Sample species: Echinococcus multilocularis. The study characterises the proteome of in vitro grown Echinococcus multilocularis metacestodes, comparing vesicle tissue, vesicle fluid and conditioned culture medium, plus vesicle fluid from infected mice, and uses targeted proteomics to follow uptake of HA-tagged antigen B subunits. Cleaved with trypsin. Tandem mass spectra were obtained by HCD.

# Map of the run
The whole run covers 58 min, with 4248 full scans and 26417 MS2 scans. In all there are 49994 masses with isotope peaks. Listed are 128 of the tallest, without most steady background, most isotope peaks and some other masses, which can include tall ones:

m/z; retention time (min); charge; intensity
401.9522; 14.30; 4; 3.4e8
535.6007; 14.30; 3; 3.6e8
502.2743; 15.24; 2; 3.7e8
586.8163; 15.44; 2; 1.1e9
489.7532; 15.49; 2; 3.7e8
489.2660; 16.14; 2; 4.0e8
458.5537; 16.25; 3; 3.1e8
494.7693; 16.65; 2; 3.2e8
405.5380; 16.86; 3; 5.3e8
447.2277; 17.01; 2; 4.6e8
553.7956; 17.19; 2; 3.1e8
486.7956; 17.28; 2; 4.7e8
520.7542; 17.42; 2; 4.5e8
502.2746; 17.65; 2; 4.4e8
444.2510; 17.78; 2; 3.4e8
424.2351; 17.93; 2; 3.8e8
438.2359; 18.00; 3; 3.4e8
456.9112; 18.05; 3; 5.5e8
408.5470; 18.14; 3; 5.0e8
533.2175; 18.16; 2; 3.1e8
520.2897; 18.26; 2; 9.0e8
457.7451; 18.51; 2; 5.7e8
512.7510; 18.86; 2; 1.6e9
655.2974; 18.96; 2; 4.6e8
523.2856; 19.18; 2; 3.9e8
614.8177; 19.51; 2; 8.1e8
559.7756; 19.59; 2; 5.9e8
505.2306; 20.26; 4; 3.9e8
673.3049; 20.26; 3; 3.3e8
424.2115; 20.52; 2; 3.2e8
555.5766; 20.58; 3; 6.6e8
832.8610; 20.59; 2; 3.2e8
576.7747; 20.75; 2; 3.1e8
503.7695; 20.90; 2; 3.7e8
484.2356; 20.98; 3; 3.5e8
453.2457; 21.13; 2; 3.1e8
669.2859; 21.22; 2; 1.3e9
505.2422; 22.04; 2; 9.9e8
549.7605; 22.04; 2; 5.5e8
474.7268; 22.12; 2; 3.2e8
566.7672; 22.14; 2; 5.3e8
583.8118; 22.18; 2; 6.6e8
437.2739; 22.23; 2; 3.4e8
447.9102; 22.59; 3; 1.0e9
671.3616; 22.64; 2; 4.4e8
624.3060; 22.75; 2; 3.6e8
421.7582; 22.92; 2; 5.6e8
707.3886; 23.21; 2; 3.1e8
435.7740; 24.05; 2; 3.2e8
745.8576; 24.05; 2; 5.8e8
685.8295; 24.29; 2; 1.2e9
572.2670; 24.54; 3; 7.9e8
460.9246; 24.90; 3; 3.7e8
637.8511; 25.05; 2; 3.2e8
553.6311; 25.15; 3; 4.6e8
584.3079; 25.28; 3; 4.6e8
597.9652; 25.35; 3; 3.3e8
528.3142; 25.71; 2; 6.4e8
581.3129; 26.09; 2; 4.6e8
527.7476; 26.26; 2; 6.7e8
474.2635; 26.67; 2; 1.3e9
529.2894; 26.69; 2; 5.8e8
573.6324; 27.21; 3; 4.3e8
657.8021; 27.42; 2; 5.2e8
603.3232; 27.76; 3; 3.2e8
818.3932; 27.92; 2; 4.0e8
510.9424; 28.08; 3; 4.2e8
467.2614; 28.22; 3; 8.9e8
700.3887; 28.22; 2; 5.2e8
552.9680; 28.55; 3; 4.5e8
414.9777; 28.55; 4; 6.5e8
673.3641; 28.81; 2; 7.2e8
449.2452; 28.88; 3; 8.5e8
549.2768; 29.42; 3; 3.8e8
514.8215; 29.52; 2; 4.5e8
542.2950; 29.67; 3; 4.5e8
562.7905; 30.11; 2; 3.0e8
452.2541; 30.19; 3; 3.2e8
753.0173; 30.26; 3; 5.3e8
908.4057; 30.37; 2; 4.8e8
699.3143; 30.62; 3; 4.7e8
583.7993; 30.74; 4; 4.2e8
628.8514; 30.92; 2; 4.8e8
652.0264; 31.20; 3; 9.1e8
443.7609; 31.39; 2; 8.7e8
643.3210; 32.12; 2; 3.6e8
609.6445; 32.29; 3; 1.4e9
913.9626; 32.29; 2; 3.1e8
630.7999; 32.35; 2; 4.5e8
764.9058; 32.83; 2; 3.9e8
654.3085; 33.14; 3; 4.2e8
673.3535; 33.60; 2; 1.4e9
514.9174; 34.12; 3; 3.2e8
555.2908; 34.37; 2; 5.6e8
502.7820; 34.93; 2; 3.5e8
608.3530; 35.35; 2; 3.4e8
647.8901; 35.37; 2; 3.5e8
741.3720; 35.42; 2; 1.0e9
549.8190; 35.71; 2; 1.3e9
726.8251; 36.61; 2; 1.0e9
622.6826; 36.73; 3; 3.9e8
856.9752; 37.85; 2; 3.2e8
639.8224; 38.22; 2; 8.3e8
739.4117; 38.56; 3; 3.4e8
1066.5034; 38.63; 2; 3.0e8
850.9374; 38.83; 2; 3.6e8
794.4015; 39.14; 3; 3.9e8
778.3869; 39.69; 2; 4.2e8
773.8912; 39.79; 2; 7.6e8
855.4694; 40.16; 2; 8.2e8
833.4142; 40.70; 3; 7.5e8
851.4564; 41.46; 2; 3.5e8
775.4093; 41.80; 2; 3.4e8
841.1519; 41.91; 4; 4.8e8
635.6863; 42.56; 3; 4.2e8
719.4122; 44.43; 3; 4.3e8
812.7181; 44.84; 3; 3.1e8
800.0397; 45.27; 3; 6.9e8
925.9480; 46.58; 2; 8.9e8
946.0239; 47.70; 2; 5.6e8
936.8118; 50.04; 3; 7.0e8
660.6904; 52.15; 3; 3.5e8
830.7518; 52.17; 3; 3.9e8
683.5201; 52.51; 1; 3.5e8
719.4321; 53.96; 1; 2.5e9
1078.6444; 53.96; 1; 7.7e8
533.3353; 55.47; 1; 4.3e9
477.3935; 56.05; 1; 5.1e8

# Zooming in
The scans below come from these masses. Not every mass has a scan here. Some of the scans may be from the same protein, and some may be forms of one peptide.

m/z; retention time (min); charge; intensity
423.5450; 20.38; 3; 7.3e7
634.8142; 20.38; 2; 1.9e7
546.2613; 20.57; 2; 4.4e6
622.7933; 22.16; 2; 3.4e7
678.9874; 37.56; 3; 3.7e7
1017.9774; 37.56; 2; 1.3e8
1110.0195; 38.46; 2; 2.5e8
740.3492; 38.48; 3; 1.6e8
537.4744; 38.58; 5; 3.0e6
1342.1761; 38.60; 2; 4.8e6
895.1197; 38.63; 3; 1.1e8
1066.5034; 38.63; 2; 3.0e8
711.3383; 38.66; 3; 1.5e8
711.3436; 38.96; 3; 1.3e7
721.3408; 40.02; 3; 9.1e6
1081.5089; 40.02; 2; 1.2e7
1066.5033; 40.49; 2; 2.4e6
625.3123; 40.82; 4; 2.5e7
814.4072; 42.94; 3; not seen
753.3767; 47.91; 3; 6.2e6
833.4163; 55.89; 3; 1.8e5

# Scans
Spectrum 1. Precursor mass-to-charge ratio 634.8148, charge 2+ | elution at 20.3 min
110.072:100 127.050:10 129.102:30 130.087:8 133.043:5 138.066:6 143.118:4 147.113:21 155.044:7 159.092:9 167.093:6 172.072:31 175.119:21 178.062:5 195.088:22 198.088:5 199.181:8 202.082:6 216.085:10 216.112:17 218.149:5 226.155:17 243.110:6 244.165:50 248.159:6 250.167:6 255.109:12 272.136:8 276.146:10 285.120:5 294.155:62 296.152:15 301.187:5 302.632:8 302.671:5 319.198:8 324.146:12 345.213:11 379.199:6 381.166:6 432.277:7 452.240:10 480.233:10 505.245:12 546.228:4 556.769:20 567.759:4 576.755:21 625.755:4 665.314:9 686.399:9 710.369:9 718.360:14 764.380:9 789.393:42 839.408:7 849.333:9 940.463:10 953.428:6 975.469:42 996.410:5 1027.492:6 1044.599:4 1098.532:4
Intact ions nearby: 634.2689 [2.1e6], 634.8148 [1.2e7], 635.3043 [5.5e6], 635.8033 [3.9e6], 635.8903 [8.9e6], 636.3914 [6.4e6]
Ion assignments: y(1)+ at 147.113, y(2)+ at 244.165, y(3)+ at 345.213, y(4)+ at 505.245, y(6)+ at 718.360, y(7)+ at 789.393, y(8)+ at 975.469, y(9)++ at 556.769, b(3)+ at 294.155, b(4)+ at 480.233, b(6)+ at 665.314, b(7)+ at 764.380, y(1)-NH3+ at 130.087, y(2)-H2O+ at 226.155, b(3)-H2O+ at 276.146, a(2)+ at 129.102, a(4)+ at 452.240, GH-CO internal at 167.093, GH internal at 195.088, HW-CO internal at 296.152, HW internal at 324.146, GHW internal at 381.166, immonium H at 110.072, immonium C(cam) at 133.043, immonium W at 159.092
First choice: VGHWANVC[Carbamidomethyl]TPK (99%)

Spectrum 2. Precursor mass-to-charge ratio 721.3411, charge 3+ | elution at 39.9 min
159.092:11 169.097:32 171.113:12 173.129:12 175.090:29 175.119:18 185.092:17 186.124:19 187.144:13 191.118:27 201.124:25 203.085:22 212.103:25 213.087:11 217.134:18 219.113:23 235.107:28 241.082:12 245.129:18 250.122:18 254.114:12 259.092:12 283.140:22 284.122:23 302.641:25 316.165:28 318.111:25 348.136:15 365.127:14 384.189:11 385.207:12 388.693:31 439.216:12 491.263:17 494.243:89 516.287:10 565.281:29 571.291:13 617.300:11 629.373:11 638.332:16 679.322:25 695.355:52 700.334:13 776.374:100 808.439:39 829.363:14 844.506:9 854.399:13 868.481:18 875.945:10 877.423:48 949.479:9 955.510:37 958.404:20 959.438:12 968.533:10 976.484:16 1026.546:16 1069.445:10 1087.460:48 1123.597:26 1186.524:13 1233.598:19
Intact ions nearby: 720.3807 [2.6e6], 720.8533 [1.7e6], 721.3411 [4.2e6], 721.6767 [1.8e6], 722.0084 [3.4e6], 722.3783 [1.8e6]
Ion assignments: y(2)+ at 250.122, y(4)+ at 494.243, y(5)+ at 565.281, y(5)++ at 283.140, y(6)+ at 679.322, y(7)+ at 776.374, y(7)++ at 388.693, y(8)+ at 877.423, y(8)++ at 439.216, y(9)+ at 976.484, b(2)+ at 185.092, b(4)+ at 385.207, b(5)+ at 571.291, b(6)+ at 700.334, b(7)+ at 829.363, b(8)+ at 958.404, b(9)+ at 1087.460, b(10)+ at 1186.524, b(3)-H2O+ at 254.114, b(9)-H2O+ at 1069.445, AP internal at 169.097, SL-CO internal at 173.129, SL internal at 201.124, PN internal at 212.103, PF-CO internal at 217.134, EE-H2O internal at 241.082, PF internal at 245.129, EE internal at 259.092, APF internal at 316.165, PFC internal at 348.136, TPNA internal at 384.189, immonium W at 159.092
First choice: SPSLWEEEEVVTPNAPFCK (99%)

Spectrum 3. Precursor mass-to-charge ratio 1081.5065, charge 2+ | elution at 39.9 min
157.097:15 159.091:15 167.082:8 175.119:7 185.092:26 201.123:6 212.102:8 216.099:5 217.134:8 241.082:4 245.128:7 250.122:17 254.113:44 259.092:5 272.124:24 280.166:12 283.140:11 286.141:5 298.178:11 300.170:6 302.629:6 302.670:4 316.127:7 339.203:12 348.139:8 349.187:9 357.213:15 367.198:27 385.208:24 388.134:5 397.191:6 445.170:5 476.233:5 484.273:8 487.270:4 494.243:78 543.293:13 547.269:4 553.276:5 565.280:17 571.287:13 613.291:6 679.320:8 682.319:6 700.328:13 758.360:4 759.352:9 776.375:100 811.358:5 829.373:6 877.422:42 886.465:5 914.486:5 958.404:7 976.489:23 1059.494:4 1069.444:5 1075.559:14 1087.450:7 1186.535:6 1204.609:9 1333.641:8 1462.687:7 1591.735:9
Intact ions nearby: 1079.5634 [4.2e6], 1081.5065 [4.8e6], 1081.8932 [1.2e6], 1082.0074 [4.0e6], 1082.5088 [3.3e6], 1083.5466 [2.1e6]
Same neutral mass as scan 2, at another charge and at about the same time. Shared peaks include that scan's b(10)+, y(2)+, y(4)+, y(5)+, y(6)+, y(7)+, y(8)+ and y(9)+.
Ion assignments: y(2)+ at 250.122, y(3)+ at 397.191, y(4)+ at 494.243, y(5)+ at 565.280, y(6)+ at 679.320, y(7)+ at 776.375, y(8)+ at 877.422, y(9)+ at 976.489, y(10)+ at 1075.559, y(11)+ at 1204.609, y(12)+ at 1333.641, y(13)+ at 1462.687, y(14)+ at 1591.735, b(2)+ at 185.092, b(3)+ at 272.124, b(4)+ at 385.208, b(5)+ at 571.287, b(6)+ at 700.328, b(7)+ at 829.373, b(8)+ at 958.404, b(9)+ at 1087.450, b(10)+ at 1186.535, y(4)-H2O+ at 476.233, y(7)-NH3+ at 759.352, b(2)-H2O+ at 167.082, b(3)-H2O+ at 254.113, b(4)-H2O+ at 367.198, b(5)-H2O+ at 553.276, b(6)-H2O+ at 682.319, b(7)-H2O+ at 811.358, b(9)-H2O+ at 1069.444, a(2)+ at 157.097, a(4)+ at 357.213, a(5)+ at 543.293, SL internal at 201.123, PN internal at 212.102, PF-CO internal at 217.134, EE-H2O internal at 241.082, PF internal at 245.128, EE internal at 259.092, PSL-H2O internal at 280.166, PNA internal at 283.140, PSL internal at 298.178, LW internal at 300.170, WE internal at 316.127, PFC internal at 348.139, EEE internal at 388.134, WEE internal at 445.170, immonium W at 159.091
First choice: SPSLWEEEEVVTPNAPFCK (99%)

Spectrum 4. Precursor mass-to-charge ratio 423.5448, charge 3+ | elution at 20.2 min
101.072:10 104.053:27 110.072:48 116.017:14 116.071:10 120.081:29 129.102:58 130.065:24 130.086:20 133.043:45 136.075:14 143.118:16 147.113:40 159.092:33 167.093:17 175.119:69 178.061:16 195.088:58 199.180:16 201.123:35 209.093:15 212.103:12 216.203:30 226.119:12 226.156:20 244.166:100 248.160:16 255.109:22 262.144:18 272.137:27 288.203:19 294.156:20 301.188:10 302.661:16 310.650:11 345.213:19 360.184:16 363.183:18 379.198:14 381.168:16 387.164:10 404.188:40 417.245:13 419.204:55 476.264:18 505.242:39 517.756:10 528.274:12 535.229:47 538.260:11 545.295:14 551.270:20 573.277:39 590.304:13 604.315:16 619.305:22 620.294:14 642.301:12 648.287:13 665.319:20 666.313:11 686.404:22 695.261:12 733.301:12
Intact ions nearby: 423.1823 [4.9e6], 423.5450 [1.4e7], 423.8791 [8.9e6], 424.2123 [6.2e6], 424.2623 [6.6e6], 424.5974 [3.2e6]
The same neutral mass as scan 1, at another charge and at about the same time. Shared peaks include that scan's b(3)+, b(6)+, y(1)+, y(2)+, y(3)+ and y(4)+.
Ion assignments: y(1)+ at 147.113, y(2)+ at 244.166, y(3)+ at 345.213, y(4)+ at 505.242, y(5)+ at 604.315, y(5)++ at 302.661, b(3)+ at 294.156, b(5)+ at 551.270, b(6)+ at 665.319, y(1)-NH3+ at 130.086, y(2)-H2O+ at 226.156, b(6)-NH3+ at 648.287, a(2)+ at 129.102, GHW internal at 381.168, immonium H at 110.072, immonium C(cam) at 133.043, immonium W at 159.092
First choice: VGHWANVC[Carbamidomethyl]TPK (99%)

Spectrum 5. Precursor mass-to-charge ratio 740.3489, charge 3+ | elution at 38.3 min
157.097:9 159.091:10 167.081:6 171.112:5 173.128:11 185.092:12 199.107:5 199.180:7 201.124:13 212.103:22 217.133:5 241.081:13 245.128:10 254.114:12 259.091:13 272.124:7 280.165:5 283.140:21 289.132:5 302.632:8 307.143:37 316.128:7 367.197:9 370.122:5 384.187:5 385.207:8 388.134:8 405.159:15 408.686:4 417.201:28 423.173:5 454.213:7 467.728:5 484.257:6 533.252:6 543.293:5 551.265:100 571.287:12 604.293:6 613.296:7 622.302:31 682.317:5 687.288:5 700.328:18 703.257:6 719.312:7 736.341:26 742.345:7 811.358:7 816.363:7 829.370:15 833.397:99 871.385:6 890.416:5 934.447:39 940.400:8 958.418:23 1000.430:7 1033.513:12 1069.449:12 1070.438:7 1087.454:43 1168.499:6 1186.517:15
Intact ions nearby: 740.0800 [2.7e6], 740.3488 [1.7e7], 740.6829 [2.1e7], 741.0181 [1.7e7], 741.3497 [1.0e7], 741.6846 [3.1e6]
Against scan 2, the neutral mass is about 57.02 Da heavier. The peaks in common include scan 2's b(2)+, b(4)+, b(5)+, b(6)+, b(7)+, b(8)+, b(9)+ and b(10)+. Shifted by that mass: that scan's y(2)+ to 307.143, y(4)+ to 551.265, y(5)+ to 622.302, y(6)+ to 736.341, y(7)+ to 833.397.
Ion assignments: y(2)+ at 307.143, y(3)+ at 454.213, y(4)+ at 551.265, y(5)+ at 622.302, y(6)+ at 736.341, y(7)+ at 833.397, y(7)++ at 417.201, y(8)+ at 934.447, y(8)++ at 467.728, y(9)+ at 1033.513, b(2)+ at 185.092, b(3)+ at 272.124, b(4)+ at 385.207, b(5)+ at 571.287, b(6)+ at 700.328, b(7)+ at 829.370, b(8)+ at 958.418, b(9)+ at 1087.454, b(10)+ at 1186.517, y(2)-H2O+ at 289.132, y(4)-H2O+ at 533.252, y(6)-NH3+ at 719.312, y(7)-NH3+ at 816.363, y(7)-NH3++ at 408.686, b(2)-H2O+ at 167.081, b(3)-H2O+ at 254.114, b(4)-H2O+ at 367.197, b(6)-H2O+ at 682.317, b(7)-H2O+ at 811.358, b(8)-H2O+ at 940.400, b(9)-H2O+ at 1069.449, b(10)-H2O+ at 1168.499, a(2)+ at 157.097, a(5)+ at 543.293, TP-CO internal at 171.112, SL-CO internal at 173.128, TP internal at 199.107, SL internal at 201.124, PN internal at 212.103, PF-CO internal at 217.133, EE-H2O internal at 241.081, PF internal at 245.128, EE internal at 259.091, PNA internal at 283.140, WE internal at 316.128, EEE-H2O internal at 370.122, TPNA internal at 384.187, EEE internal at 388.134, PFC[Carbamidomethyl] internal at 405.159, PSLW internal at 484.257, PSLWE internal at 613.296, PNAPFC[Carbamidomethyl] internal at 687.288, PSLWEE internal at 742.345, immonium W at 159.091
First choice: SPSLWEEEEVVTPNAPFC[Carbamidomethyl]K (98%)

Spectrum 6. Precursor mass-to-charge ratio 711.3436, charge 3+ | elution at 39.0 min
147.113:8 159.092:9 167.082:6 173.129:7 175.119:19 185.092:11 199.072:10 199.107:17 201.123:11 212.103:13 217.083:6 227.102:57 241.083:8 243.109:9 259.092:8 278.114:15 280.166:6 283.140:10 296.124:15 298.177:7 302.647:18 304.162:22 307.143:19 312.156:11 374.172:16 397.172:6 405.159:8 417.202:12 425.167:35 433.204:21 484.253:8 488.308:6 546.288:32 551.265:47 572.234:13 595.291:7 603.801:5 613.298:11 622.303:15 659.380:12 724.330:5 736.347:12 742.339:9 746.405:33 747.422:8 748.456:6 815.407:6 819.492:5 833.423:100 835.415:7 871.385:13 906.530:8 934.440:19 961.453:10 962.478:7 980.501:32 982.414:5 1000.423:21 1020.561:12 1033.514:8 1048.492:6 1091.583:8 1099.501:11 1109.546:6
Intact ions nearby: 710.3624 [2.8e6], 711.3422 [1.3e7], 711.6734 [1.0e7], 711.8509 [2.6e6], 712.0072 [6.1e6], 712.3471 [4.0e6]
Against scan 5, the neutral mass is about 87.02 Da lighter. Recurring here: that scan's y(2)+, y(4)+, y(5)+, y(6)+, y(7)++, y(8)+ and y(9)+. Shifted by that mass: that scan's b(6)+ to 613.298 (b(5)+ here), b(7)+ to 742.339 (b(6)+ here), b(8)+ to 871.385 (b(7)+ here), b(9)+ to 1000.423 (b(8)+ here), b(10)+ to 1099.501 (b(9)+ here).
Ion assignments: y(1)+ at 147.113, y(2)+ at 307.143, y(4)+ at 551.265, y(5)+ at 622.303, y(6)+ at 736.347, y(7)++ at 417.202, y(8)+ at 934.440, y(9)+ at 1033.514, b(2)+ at 185.092, b(3)+ at 298.177, b(4)+ at 484.253, b(5)+ at 613.298, b(6)+ at 742.339, b(7)+ at 871.385, b(8)+ at 1000.423, b(9)+ at 1099.501, b(2)-H2O+ at 167.082, b(3)-H2O+ at 280.166, b(5)-H2O+ at 595.291, b(6)-H2O+ at 724.330, b(8)-H2O+ at 982.414, PNA internal at 283.140, PFC[Carbamidomethyl] internal at 405.159, immonium W at 159.092
First choice: PSLWEEEEVVTPNAPFC[Carbamidomethyl]K (90%)

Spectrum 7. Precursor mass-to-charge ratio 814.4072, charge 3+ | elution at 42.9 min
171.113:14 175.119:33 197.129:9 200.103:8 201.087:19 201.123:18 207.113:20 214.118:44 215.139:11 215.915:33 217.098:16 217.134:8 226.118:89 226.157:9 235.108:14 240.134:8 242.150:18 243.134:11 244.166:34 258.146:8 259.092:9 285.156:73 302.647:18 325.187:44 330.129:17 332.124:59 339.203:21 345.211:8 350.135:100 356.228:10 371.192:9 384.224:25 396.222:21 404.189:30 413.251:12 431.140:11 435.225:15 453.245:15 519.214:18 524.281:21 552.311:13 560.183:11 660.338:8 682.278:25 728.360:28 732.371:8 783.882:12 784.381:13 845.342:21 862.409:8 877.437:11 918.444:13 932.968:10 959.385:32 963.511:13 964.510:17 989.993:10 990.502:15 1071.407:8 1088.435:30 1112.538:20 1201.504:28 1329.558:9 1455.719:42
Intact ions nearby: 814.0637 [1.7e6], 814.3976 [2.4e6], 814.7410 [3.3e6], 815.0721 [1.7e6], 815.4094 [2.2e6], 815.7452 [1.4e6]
Ion assignments: y(2)+ at 244.166, y(3)+ at 345.211, y(7)+ at 732.371, y(8)+ at 918.444, y(10)+ at 1112.538, y(13)+ at 1455.719, y(13)++ at 728.360, y(16)++ at 877.437, y(18)++ at 989.993, b(2)+ at 235.108, b(3)+ at 350.135, y(2)-H2O+ at 226.157, y(14)-NH3++ at 783.882, y(17)-NH3++ at 932.968, b(2)-H2O+ at 217.098, b(3)-H2O+ at 332.124, a(2)+ at 207.113, ANV internal at 285.156, PQV internal at 325.187, LPQ internal at 339.203, PQVA internal at 396.222, PQVAQ internal at 524.281, y(14)-NH3++ iso1 at 784.381, y(18)++ iso1 at 990.502
First choice: FSDLPQVAQPFVGHWANVCTPK (90%)

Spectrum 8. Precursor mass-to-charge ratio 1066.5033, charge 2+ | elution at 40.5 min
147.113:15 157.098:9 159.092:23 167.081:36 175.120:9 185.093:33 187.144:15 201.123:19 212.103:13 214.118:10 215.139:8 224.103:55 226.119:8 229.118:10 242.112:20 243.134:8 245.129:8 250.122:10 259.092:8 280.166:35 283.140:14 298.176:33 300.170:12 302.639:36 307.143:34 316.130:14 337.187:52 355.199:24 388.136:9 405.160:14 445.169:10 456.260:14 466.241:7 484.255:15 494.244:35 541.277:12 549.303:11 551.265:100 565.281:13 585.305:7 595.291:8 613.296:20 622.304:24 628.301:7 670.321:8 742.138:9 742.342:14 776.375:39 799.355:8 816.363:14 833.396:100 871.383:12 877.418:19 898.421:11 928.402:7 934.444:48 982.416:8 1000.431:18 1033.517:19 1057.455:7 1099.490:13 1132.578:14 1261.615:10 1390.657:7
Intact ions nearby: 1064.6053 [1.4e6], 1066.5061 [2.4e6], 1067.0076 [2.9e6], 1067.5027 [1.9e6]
Same neutral mass as scan 6, at another charge, but 2 min later. The peaks in common include that scan's b(8)+, b(9)+, y(1)+, y(2)+, y(4)+, y(5)+, y(8)+ and y(9)+.
Ion assignments: y(1)+ at 147.113, y(2)+ at 307.143, y(4)+ at 551.265, y(5)+ at 622.304, y(7)+ at 833.396, y(8)+ at 934.444, y(9)+ at 1033.517, y(10)+ at 1132.578, y(11)+ at 1261.615, y(12)+ at 1390.657, b(2)+ at 185.093, b(3)+ at 298.176, b(4)+ at 484.255, b(5)+ at 613.296, b(6)+ at 742.342, b(7)+ at 871.383, b(8)+ at 1000.431, b(9)+ at 1099.490, y(7)-NH3+ at 816.363, b(2)-H2O+ at 167.081, b(3)-H2O+ at 280.166, b(4)-H2O+ at 466.241, b(5)-H2O+ at 595.291, b(8)-H2O+ at 982.416, a(2)+ at 157.098, a(4)+ at 456.260, a(5)+ at 585.305, SL internal at 201.123, PN internal at 212.103, EV internal at 229.118, PF internal at 245.129, EE internal at 259.092, PNA internal at 283.140, LW internal at 300.170, WE internal at 316.130, EEE internal at 388.136, PFC[Carbamidomethyl] internal at 405.160, WEE internal at 445.169, immonium W at 159.092
First choice: PSLWEEEEVVTPNAPFC[Carbamidomethyl]K (99%)

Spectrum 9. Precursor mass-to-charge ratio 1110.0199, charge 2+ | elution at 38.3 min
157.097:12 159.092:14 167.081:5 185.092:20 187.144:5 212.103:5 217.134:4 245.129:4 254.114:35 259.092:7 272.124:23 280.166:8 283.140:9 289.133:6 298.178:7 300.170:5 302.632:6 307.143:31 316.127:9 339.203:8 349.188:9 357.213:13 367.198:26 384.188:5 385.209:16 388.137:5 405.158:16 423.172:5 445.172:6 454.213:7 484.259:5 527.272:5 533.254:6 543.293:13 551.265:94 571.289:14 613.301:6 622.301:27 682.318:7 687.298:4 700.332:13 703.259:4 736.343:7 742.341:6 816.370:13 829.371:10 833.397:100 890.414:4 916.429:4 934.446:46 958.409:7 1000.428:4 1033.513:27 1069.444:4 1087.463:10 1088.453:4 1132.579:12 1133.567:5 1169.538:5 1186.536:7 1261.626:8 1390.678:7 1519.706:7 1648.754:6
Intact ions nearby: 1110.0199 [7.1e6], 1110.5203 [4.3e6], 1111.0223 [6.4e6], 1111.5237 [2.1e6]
Same neutral mass as scan 5, in a different charge state and at about the same time. The peaks in common include scan 5's y(2)+, y(3)+, y(4)+, y(5)+, y(6)+, y(7)+, y(8)+ and y(9)+.
Ion assignments: y(2)+ at 307.143, y(3)+ at 454.213, y(4)+ at 551.265, y(5)+ at 622.301, y(6)+ at 736.343, y(7)+ at 833.397, y(8)+ at 934.446, y(9)+ at 1033.513, y(10)+ at 1132.579, y(11)+ at 1261.626, y(12)+ at 1390.678, y(13)+ at 1519.706, y(14)+ at 1648.754, b(2)+ at 185.092, b(3)+ at 272.124, b(4)+ at 385.209, b(5)+ at 571.289, b(6)+ at 700.332, b(7)+ at 829.371, b(8)+ at 958.409, b(9)+ at 1087.463, b(10)+ at 1186.536, y(2)-H2O+ at 289.133, y(4)-H2O+ at 533.254, y(7)-NH3+ at 816.370, y(8)-H2O+ at 916.429, b(2)-H2O+ at 167.081, b(3)-H2O+ at 254.114, b(4)-H2O+ at 367.198, b(6)-H2O+ at 682.318, b(9)-H2O+ at 1069.444, a(2)+ at 157.097, a(4)+ at 357.213, a(5)+ at 543.293, PN internal at 212.103, PF-CO internal at 217.134, PF internal at 245.129, EE internal at 259.092, PSL-H2O internal at 280.166, PNA internal at 283.140, PSL internal at 298.178, LW internal at 300.170, WE internal at 316.127, TPNA internal at 384.188, EEE internal at 388.137, PFC[Carbamidomethyl] internal at 405.158, WEE internal at 445.172, PSLW internal at 484.259, PSLWE internal at 613.301, PSLWEE internal at 742.341, immonium W at 159.092
First choice: SPSLWEEEEVVTPNAPFC[Carbamidomethyl]K (99%)

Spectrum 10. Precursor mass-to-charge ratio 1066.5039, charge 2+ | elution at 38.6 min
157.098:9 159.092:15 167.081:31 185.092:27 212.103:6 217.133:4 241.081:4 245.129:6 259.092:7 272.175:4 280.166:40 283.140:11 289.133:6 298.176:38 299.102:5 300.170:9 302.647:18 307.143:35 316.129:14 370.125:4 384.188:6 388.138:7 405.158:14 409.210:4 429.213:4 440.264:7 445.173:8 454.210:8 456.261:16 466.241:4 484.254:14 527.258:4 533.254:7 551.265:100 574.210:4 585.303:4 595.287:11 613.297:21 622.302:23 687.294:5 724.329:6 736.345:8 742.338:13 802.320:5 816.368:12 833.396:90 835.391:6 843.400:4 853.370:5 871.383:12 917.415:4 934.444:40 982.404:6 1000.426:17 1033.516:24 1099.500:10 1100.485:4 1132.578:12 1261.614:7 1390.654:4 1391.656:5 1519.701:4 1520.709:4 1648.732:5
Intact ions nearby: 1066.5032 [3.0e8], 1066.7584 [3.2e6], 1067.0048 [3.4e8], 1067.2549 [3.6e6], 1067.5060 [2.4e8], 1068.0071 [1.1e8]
Same precursor as scan 8, but 2 min earlier. The peaks in common include that scan's y(4)+, y(5)+, y(7)+, y(8)+, y(9)+, y(10)+, y(11)+ and y(12)+.
Ion assignments: y(2)+ at 307.143, y(3)+ at 454.210, y(4)+ at 551.265, y(5)+ at 622.302, y(6)+ at 736.345, y(7)+ at 833.396, y(8)+ at 934.444, y(9)+ at 1033.516, y(10)+ at 1132.578, y(11)+ at 1261.614, y(12)+ at 1390.654, y(13)+ at 1519.701, b(2)+ at 185.092, b(3)+ at 298.176, b(4)+ at 484.254, b(5)+ at 613.297, b(6)+ at 742.338, b(7)+ at 871.383, b(8)+ at 1000.426, b(9)+ at 1099.500, y(2)-H2O+ at 289.133, y(4)-H2O+ at 533.254, y(7)-NH3+ at 816.368, y(8)-NH3+ at 917.415, b(2)-H2O+ at 167.081, b(3)-H2O+ at 280.166, b(4)-H2O+ at 466.241, b(5)-H2O+ at 595.287, b(6)-H2O+ at 724.329, b(7)-H2O+ at 853.370, a(2)+ at 157.098, a(4)+ at 456.261, a(5)+ at 585.303, PN internal at 212.103, PF-CO internal at 217.133, EE-H2O internal at 241.081, PF internal at 245.129, EE internal at 259.092, LW-CO internal at 272.175, PNA internal at 283.140, LW internal at 300.170, WE internal at 316.129, EEE-H2O internal at 370.125, TPNA internal at 384.188, EEE internal at 388.138, PFC[Carbamidomethyl] internal at 405.158, LWE internal at 429.213, WEE internal at 445.173, PNAPF internal at 527.258, WEEE internal at 574.210, PNAPFC[Carbamidomethyl] internal at 687.294, immonium W at 159.092, y(12)+ iso1 at 1391.656, y(13)+ iso1 at 1520.709
First choice: PSLWEEEEVVTPNAPFC[Carbamidomethyl]K (99%)

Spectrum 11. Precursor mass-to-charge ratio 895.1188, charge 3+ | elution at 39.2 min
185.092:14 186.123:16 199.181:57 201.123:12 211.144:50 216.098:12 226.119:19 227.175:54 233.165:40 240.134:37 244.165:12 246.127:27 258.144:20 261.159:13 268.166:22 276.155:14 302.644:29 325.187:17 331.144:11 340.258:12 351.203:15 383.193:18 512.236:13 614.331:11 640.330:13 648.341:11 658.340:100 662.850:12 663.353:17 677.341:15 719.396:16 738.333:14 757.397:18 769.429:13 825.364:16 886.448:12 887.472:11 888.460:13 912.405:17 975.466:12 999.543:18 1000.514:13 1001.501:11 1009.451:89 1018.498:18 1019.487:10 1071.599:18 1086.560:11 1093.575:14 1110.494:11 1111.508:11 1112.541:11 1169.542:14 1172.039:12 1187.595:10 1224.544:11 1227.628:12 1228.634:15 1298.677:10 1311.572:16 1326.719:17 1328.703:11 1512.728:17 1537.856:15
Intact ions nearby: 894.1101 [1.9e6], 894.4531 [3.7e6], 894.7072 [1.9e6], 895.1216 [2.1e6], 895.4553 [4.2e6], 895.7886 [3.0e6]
Ion assignments: y(2)+ at 276.155, y(6)+ at 658.340, y(8)+ at 886.448, y(9)+ at 999.543, y(11)+ at 1187.595, y(22)++ at 1172.039, b(2)+ at 227.175, b(3)+ at 340.258, y(2)-H2O+ at 258.144, y(6)-H2O+ at 640.330, a(2)+ at 199.181, PGL internal at 268.166, EVPG internal at 383.193, PGLDE internal at 512.236
First choice: LLLADASSHSYLSHGMIEVPGLDEK selected as M+1 (90%)

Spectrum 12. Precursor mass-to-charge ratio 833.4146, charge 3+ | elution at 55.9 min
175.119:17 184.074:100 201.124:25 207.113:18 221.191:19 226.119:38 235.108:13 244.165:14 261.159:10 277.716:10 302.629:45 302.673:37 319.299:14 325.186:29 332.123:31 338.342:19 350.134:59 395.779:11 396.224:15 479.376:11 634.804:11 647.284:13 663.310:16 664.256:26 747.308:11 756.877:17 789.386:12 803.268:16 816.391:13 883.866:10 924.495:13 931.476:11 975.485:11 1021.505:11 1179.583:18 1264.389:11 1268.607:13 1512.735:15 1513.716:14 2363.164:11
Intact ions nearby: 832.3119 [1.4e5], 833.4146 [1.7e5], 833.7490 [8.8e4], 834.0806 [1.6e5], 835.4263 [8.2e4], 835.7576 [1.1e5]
Against scan 7, the neutral mass is about 57.02 Da heavier. The peaks in common include that scan's b(2)+, b(3)+ and y(2)+. Moved by the same mass, divided by the ion's charge: that scan's y(7)+ to 789.386, y(8)+ to 975.485, y(13)+ to 1512.735, y(13)++ to 756.877.
Ion assignments: y(2)+ at 244.165, y(7)+ at 789.386, y(8)+ at 975.485, y(11)+ at 1268.607, y(11)++ at 634.804, y(13)+ at 1512.735, y(13)++ at 756.877, b(2)+ at 235.108, b(3)+ at 350.134, b(3)-H2O+ at 332.123, a(2)+ at 207.113, PQV internal at 325.186, PQVA internal at 396.224
First choice: FSDLPQVAQPFVGHWANVC[Carbamidomethyl]TPK (90%)

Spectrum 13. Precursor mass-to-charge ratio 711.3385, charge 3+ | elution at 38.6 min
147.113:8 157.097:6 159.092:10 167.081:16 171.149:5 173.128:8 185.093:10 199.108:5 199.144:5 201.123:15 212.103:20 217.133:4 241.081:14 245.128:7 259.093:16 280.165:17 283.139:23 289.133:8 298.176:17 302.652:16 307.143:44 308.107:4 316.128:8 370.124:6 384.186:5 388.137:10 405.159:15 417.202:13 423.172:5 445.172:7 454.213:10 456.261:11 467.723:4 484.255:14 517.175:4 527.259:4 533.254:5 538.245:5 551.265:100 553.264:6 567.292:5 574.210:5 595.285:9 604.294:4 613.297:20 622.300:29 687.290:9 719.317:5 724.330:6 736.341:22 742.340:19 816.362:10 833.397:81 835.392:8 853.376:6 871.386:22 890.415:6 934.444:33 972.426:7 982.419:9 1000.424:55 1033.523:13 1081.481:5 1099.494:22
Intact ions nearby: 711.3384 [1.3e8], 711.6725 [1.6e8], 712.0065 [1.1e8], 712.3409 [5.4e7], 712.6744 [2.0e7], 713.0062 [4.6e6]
Same neutral mass as scan 10, at another charge and at about the same time. Shared peaks include that scan's b(9)+, y(2)+, y(3)+, y(4)+, y(5)+, y(6)+, y(7)+ and y(8)+.
Ion assignments: y(1)+ at 147.113, y(2)+ at 307.143, y(3)+ at 454.213, y(4)+ at 551.265, y(5)+ at 622.300, y(6)+ at 736.341, y(7)+ at 833.397, y(7)++ at 417.202, y(8)+ at 934.444, y(8)++ at 467.723, b(2)+ at 185.093, b(3)+ at 298.176, b(4)+ at 484.255, b(5)+ at 613.297, b(6)+ at 742.340, b(7)+ at 871.386, b(8)+ at 1000.424, b(9)+ at 1099.494, y(2)-H2O+ at 289.133, y(4)-H2O+ at 533.254, y(6)-NH3+ at 719.317, y(7)-NH3+ at 816.362, b(2)-H2O+ at 167.081, b(3)-H2O+ at 280.165, b(5)-H2O+ at 595.285, b(6)-H2O+ at 724.330, b(7)-H2O+ at 853.376, b(8)-H2O+ at 982.419, b(9)-H2O+ at 1081.481, a(2)+ at 157.097, a(4)+ at 456.261, a(8)+ at 972.426, VV-CO internal at 171.149, SL-CO internal at 173.128, TP internal at 199.108, VV internal at 199.144, SL internal at 201.123, PN internal at 212.103, PF-CO internal at 217.133, EE-H2O internal at 241.081, PF internal at 245.128, EE internal at 259.093, PNA internal at 283.139, FC[Carbamidomethyl] internal at 308.107, WE internal at 316.128, EEE-H2O internal at 370.124, TPNA internal at 384.186, EEE internal at 388.137, PFC[Carbamidomethyl] internal at 405.159, WEE internal at 445.172, EEEE internal at 517.175, PNAPF internal at 527.259, WEEE internal at 574.210, PNAPFC[Carbamidomethyl] internal at 687.290, immonium W at 159.092
First choice: PSLWEEEEVVTPNAPFC[Carbamidomethyl]K (99%)

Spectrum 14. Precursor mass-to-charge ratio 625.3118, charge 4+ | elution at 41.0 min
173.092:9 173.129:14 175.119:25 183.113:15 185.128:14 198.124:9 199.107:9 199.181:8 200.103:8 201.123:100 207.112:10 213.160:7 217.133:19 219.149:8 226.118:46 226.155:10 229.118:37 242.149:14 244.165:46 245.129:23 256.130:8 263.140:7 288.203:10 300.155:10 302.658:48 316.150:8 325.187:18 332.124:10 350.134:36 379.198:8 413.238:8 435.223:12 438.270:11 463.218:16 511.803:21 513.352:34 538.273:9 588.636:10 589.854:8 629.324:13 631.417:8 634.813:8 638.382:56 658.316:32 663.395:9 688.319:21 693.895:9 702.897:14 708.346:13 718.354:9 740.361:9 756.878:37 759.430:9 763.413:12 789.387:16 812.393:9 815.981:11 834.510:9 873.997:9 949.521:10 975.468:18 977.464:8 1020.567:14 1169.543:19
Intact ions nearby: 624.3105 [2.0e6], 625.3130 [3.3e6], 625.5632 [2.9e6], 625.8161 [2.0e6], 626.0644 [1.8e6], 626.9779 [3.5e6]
Same neutral mass as scan 12, in a different charge state, but 15 min earlier. The peaks in common include scan 12's b(3)+, y(2)+, y(7)+, y(8)+, y(11)++ and y(13)++.
Ion assignments: y(2)+ at 244.165, y(5)++ at 302.658, y(6)+ at 718.354, y(7)+ at 789.387, y(8)+ at 975.468, y(10)+ at 1169.543, y(11)++ at 634.813, y(12)++ at 708.346, y(13)++ at 756.878, b(3)+ at 350.134, b(4)+ at 463.218, y(2)-H2O+ at 226.155, y(14)-NH3++ at 812.393, b(3)-H2O+ at 332.124, a(2)+ at 207.112, a(4)+ at 435.223, SDL internal at 316.150, PQV internal at 325.187, LPQV internal at 438.270, PFVGH internal at 538.273
First choice: FSDLPQVAQPFVGHWANVC[Carbamidomethyl]TPK (99%)

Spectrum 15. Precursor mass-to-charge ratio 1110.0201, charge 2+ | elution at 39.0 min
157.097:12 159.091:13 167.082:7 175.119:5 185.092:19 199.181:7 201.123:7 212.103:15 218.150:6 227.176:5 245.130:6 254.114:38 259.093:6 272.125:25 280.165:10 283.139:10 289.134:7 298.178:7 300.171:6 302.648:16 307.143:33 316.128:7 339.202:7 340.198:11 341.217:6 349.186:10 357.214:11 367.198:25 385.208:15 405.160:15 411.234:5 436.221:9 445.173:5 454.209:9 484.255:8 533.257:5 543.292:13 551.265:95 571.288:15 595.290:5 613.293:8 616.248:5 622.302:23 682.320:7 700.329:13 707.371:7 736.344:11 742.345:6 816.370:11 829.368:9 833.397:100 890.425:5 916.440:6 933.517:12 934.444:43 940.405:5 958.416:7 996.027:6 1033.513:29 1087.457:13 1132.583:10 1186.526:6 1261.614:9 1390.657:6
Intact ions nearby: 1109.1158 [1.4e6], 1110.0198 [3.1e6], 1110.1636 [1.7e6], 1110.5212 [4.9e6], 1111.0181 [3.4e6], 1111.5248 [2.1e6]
The same precursor as scan 9. Recurring here: scan 9's y(5)+, y(6)+, y(7)+, y(8)+, y(9)+, y(10)+, y(11)+ and y(12)+.
Ion assignments: y(2)+ at 307.143, y(3)+ at 454.209, y(4)+ at 551.265, y(5)+ at 622.302, y(6)+ at 736.344, y(7)+ at 833.397, y(8)+ at 934.444, y(9)+ at 1033.513, y(10)+ at 1132.583, y(11)+ at 1261.614, y(12)+ at 1390.657, b(2)+ at 185.092, b(3)+ at 272.125, b(4)+ at 385.208, b(5)+ at 571.288, b(6)+ at 700.329, b(7)+ at 829.368, b(8)+ at 958.416, b(9)+ at 1087.457, b(10)+ at 1186.526, y(2)-H2O+ at 289.134, y(4)-H2O+ at 533.257, y(7)-NH3+ at 816.370, y(8)-H2O+ at 916.440, b(2)-H2O+ at 167.082, b(3)-H2O+ at 254.114, b(4)-H2O+ at 367.198, b(6)-H2O+ at 682.320, b(8)-H2O+ at 940.405, a(2)+ at 157.097, a(4)+ at 357.214, a(5)+ at 543.292, SL internal at 201.123, PN internal at 212.103, PF internal at 245.130, EE internal at 259.093, PSL-H2O internal at 280.165, PNA internal at 283.139, PSL internal at 298.178, LW internal at 300.171, WE internal at 316.128, PFC[Carbamidomethyl] internal at 405.160, WEE internal at 445.173, PSLW internal at 484.255, PSLWE internal at 613.293, PSLWEE internal at 742.345, immonium W at 159.091
First choice: SPSLWEEEEVVTPNAPFC[Carbamidomethyl]K (99%)

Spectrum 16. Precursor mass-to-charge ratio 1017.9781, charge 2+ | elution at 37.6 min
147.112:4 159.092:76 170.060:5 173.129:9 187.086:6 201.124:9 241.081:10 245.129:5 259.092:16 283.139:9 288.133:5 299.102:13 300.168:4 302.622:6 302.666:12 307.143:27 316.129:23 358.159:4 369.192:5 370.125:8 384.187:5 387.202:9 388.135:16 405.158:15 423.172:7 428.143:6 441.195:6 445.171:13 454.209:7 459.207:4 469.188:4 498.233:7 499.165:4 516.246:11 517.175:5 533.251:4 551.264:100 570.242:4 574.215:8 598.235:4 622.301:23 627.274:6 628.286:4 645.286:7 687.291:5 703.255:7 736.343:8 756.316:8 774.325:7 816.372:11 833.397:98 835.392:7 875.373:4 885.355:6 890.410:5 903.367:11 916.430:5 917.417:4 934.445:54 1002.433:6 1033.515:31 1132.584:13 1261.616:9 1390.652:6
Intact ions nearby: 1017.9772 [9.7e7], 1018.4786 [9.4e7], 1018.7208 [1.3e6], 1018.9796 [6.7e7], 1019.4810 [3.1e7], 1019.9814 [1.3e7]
Against scan 8, the neutral mass is about 97.05 Da lighter. The peaks in common include that scan's y(4)+, y(5)+, y(7)+, y(8)+, y(9)+, y(10)+, y(11)+ and y(12)+. Shifted by that mass: that scan's b(3)+ to 201.124 (b(2)+ here), b(4)+ to 387.202 (b(3)+ here), b(5)+ to 516.246 (b(4)+ here), b(6)+ to 645.286 (b(5)+ here), b(7)+ to 774.325 (b(6)+ here).
Ion assignments: y(1)+ at 147.112, y(2)+ at 307.143, y(3)+ at 454.209, y(4)+ at 551.264, y(5)+ at 622.301, y(6)+ at 736.343, y(7)+ at 833.397, y(8)+ at 934.445, y(9)+ at 1033.515, y(10)+ at 1132.584, y(11)+ at 1261.616, y(12)+ at 1390.652, b(2)+ at 201.124, b(3)+ at 387.202, b(4)+ at 516.246, b(5)+ at 645.286, b(6)+ at 774.325, b(7)+ at 903.367, b(8)+ at 1002.433, y(4)-H2O+ at 533.251, y(7)-NH3+ at 816.372, y(8)-H2O+ at 916.430, y(8)-NH3+ at 917.417, y(8)-NH3++ at 459.207, b(3)-H2O+ at 369.192, b(4)-H2O+ at 498.233, b(5)-H2O+ at 627.274, b(6)-H2O+ at 756.316, b(7)-H2O+ at 885.355, a(2)+ at 173.129, a(7)+ at 875.373, EE-H2O internal at 241.081, PF internal at 245.129, EE internal at 259.092, PNA internal at 283.139, WE-CO internal at 288.133, LW internal at 300.168, WE internal at 316.129, EEV internal at 358.159, EEE-H2O internal at 370.125, TPNA internal at 384.187, EEE internal at 388.135, PFC[Carbamidomethyl] internal at 405.158, WEE internal at 445.171, EEEE internal at 517.175, WEEE internal at 574.215, PNAPFC[Carbamidomethyl] internal at 687.291, immonium W at 159.092
First choice: SLWEEEEVVTPNAPFC[Carbamidomethyl]K (99%)

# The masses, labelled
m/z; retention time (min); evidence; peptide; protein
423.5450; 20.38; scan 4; VGHWANVC[Carbamidomethyl]TPK; a variant or close relative of phosphoenolpyruvate carboxykinase (GTP) (I3NX80)
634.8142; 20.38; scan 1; VGHWANVC[Carbamidomethyl]TPK; a variant or close relative of phosphoenolpyruvate carboxykinase (GTP) (I3NX80)
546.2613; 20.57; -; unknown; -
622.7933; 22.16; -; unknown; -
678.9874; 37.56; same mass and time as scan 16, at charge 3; SLWEEEEVVTPNAPFC[Carbamidomethyl]K; phosphoenolpyruvate carboxykinase (GTP) (I3NX80)
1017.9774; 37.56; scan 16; SLWEEEEVVTPNAPFC[Carbamidomethyl]K; phosphoenolpyruvate carboxykinase (GTP) (I3NX80)
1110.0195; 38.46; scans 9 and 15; SPSLWEEEEVVTPNAPFC[Carbamidomethyl]K; phosphoenolpyruvate carboxykinase (GTP) (I3NX80)
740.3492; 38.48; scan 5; SPSLWEEEEVVTPNAPFC[Carbamidomethyl]K; phosphoenolpyruvate carboxykinase (GTP) (I3NX80)
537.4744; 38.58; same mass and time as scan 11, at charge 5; LLLADASSHSYLSHGMIEVPGLDEK selected as M+1; Myosin heavy chain non muscle (A0A068Y5H6)
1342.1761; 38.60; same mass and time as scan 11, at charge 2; LLLADASSHSYLSHGMIEVPGLDEK selected as M+1; Myosin heavy chain non muscle (A0A068Y5H6)
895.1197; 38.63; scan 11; LLLADASSHSYLSHGMIEVPGLDEK selected as M+1; Myosin heavy chain non muscle (A0A068Y5H6)
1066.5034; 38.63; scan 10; PSLWEEEEVVTPNAPFC[Carbamidomethyl]K; phosphoenolpyruvate carboxykinase (GTP) (I3NX80)
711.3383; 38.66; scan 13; PSLWEEEEVVTPNAPFC[Carbamidomethyl]K; phosphoenolpyruvate carboxykinase (GTP) (I3NX80)
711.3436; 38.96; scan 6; PSLWEEEEVVTPNAPFC[Carbamidomethyl]K; phosphoenolpyruvate carboxykinase (GTP) (I3NX80)
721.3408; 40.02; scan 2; SPSLWEEEEVVTPNAPFCK; phosphoenolpyruvate carboxykinase (GTP) (I3NX80)
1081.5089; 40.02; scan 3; SPSLWEEEEVVTPNAPFCK; phosphoenolpyruvate carboxykinase (GTP) (I3NX80)
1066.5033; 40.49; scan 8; PSLWEEEEVVTPNAPFC[Carbamidomethyl]K; phosphoenolpyruvate carboxykinase (GTP) (I3NX80)
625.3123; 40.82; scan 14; FSDLPQVAQPFVGHWANVC[Carbamidomethyl]TPK; a variant or close relative of phosphoenolpyruvate carboxykinase (GTP) (I3NX80)
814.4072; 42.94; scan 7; FSDLPQVAQPFVGHWANVCTPK; a variant or close relative of phosphoenolpyruvate carboxykinase (GTP) (I3NX80)
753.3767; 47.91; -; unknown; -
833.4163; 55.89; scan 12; FSDLPQVAQPFVGHWANVC[Carbamidomethyl]TPK; a variant or close relative of phosphoenolpyruvate carboxykinase (GTP) (I3NX80)

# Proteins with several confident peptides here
- Scans 1, 2, 3, 4, 5, 6, 7, 8, 9, 10, 12, 13, 14, 15 and 16: 5 peptides of phosphoenolpyruvate carboxykinase (GTP) (I3NX80) or of its close relatives.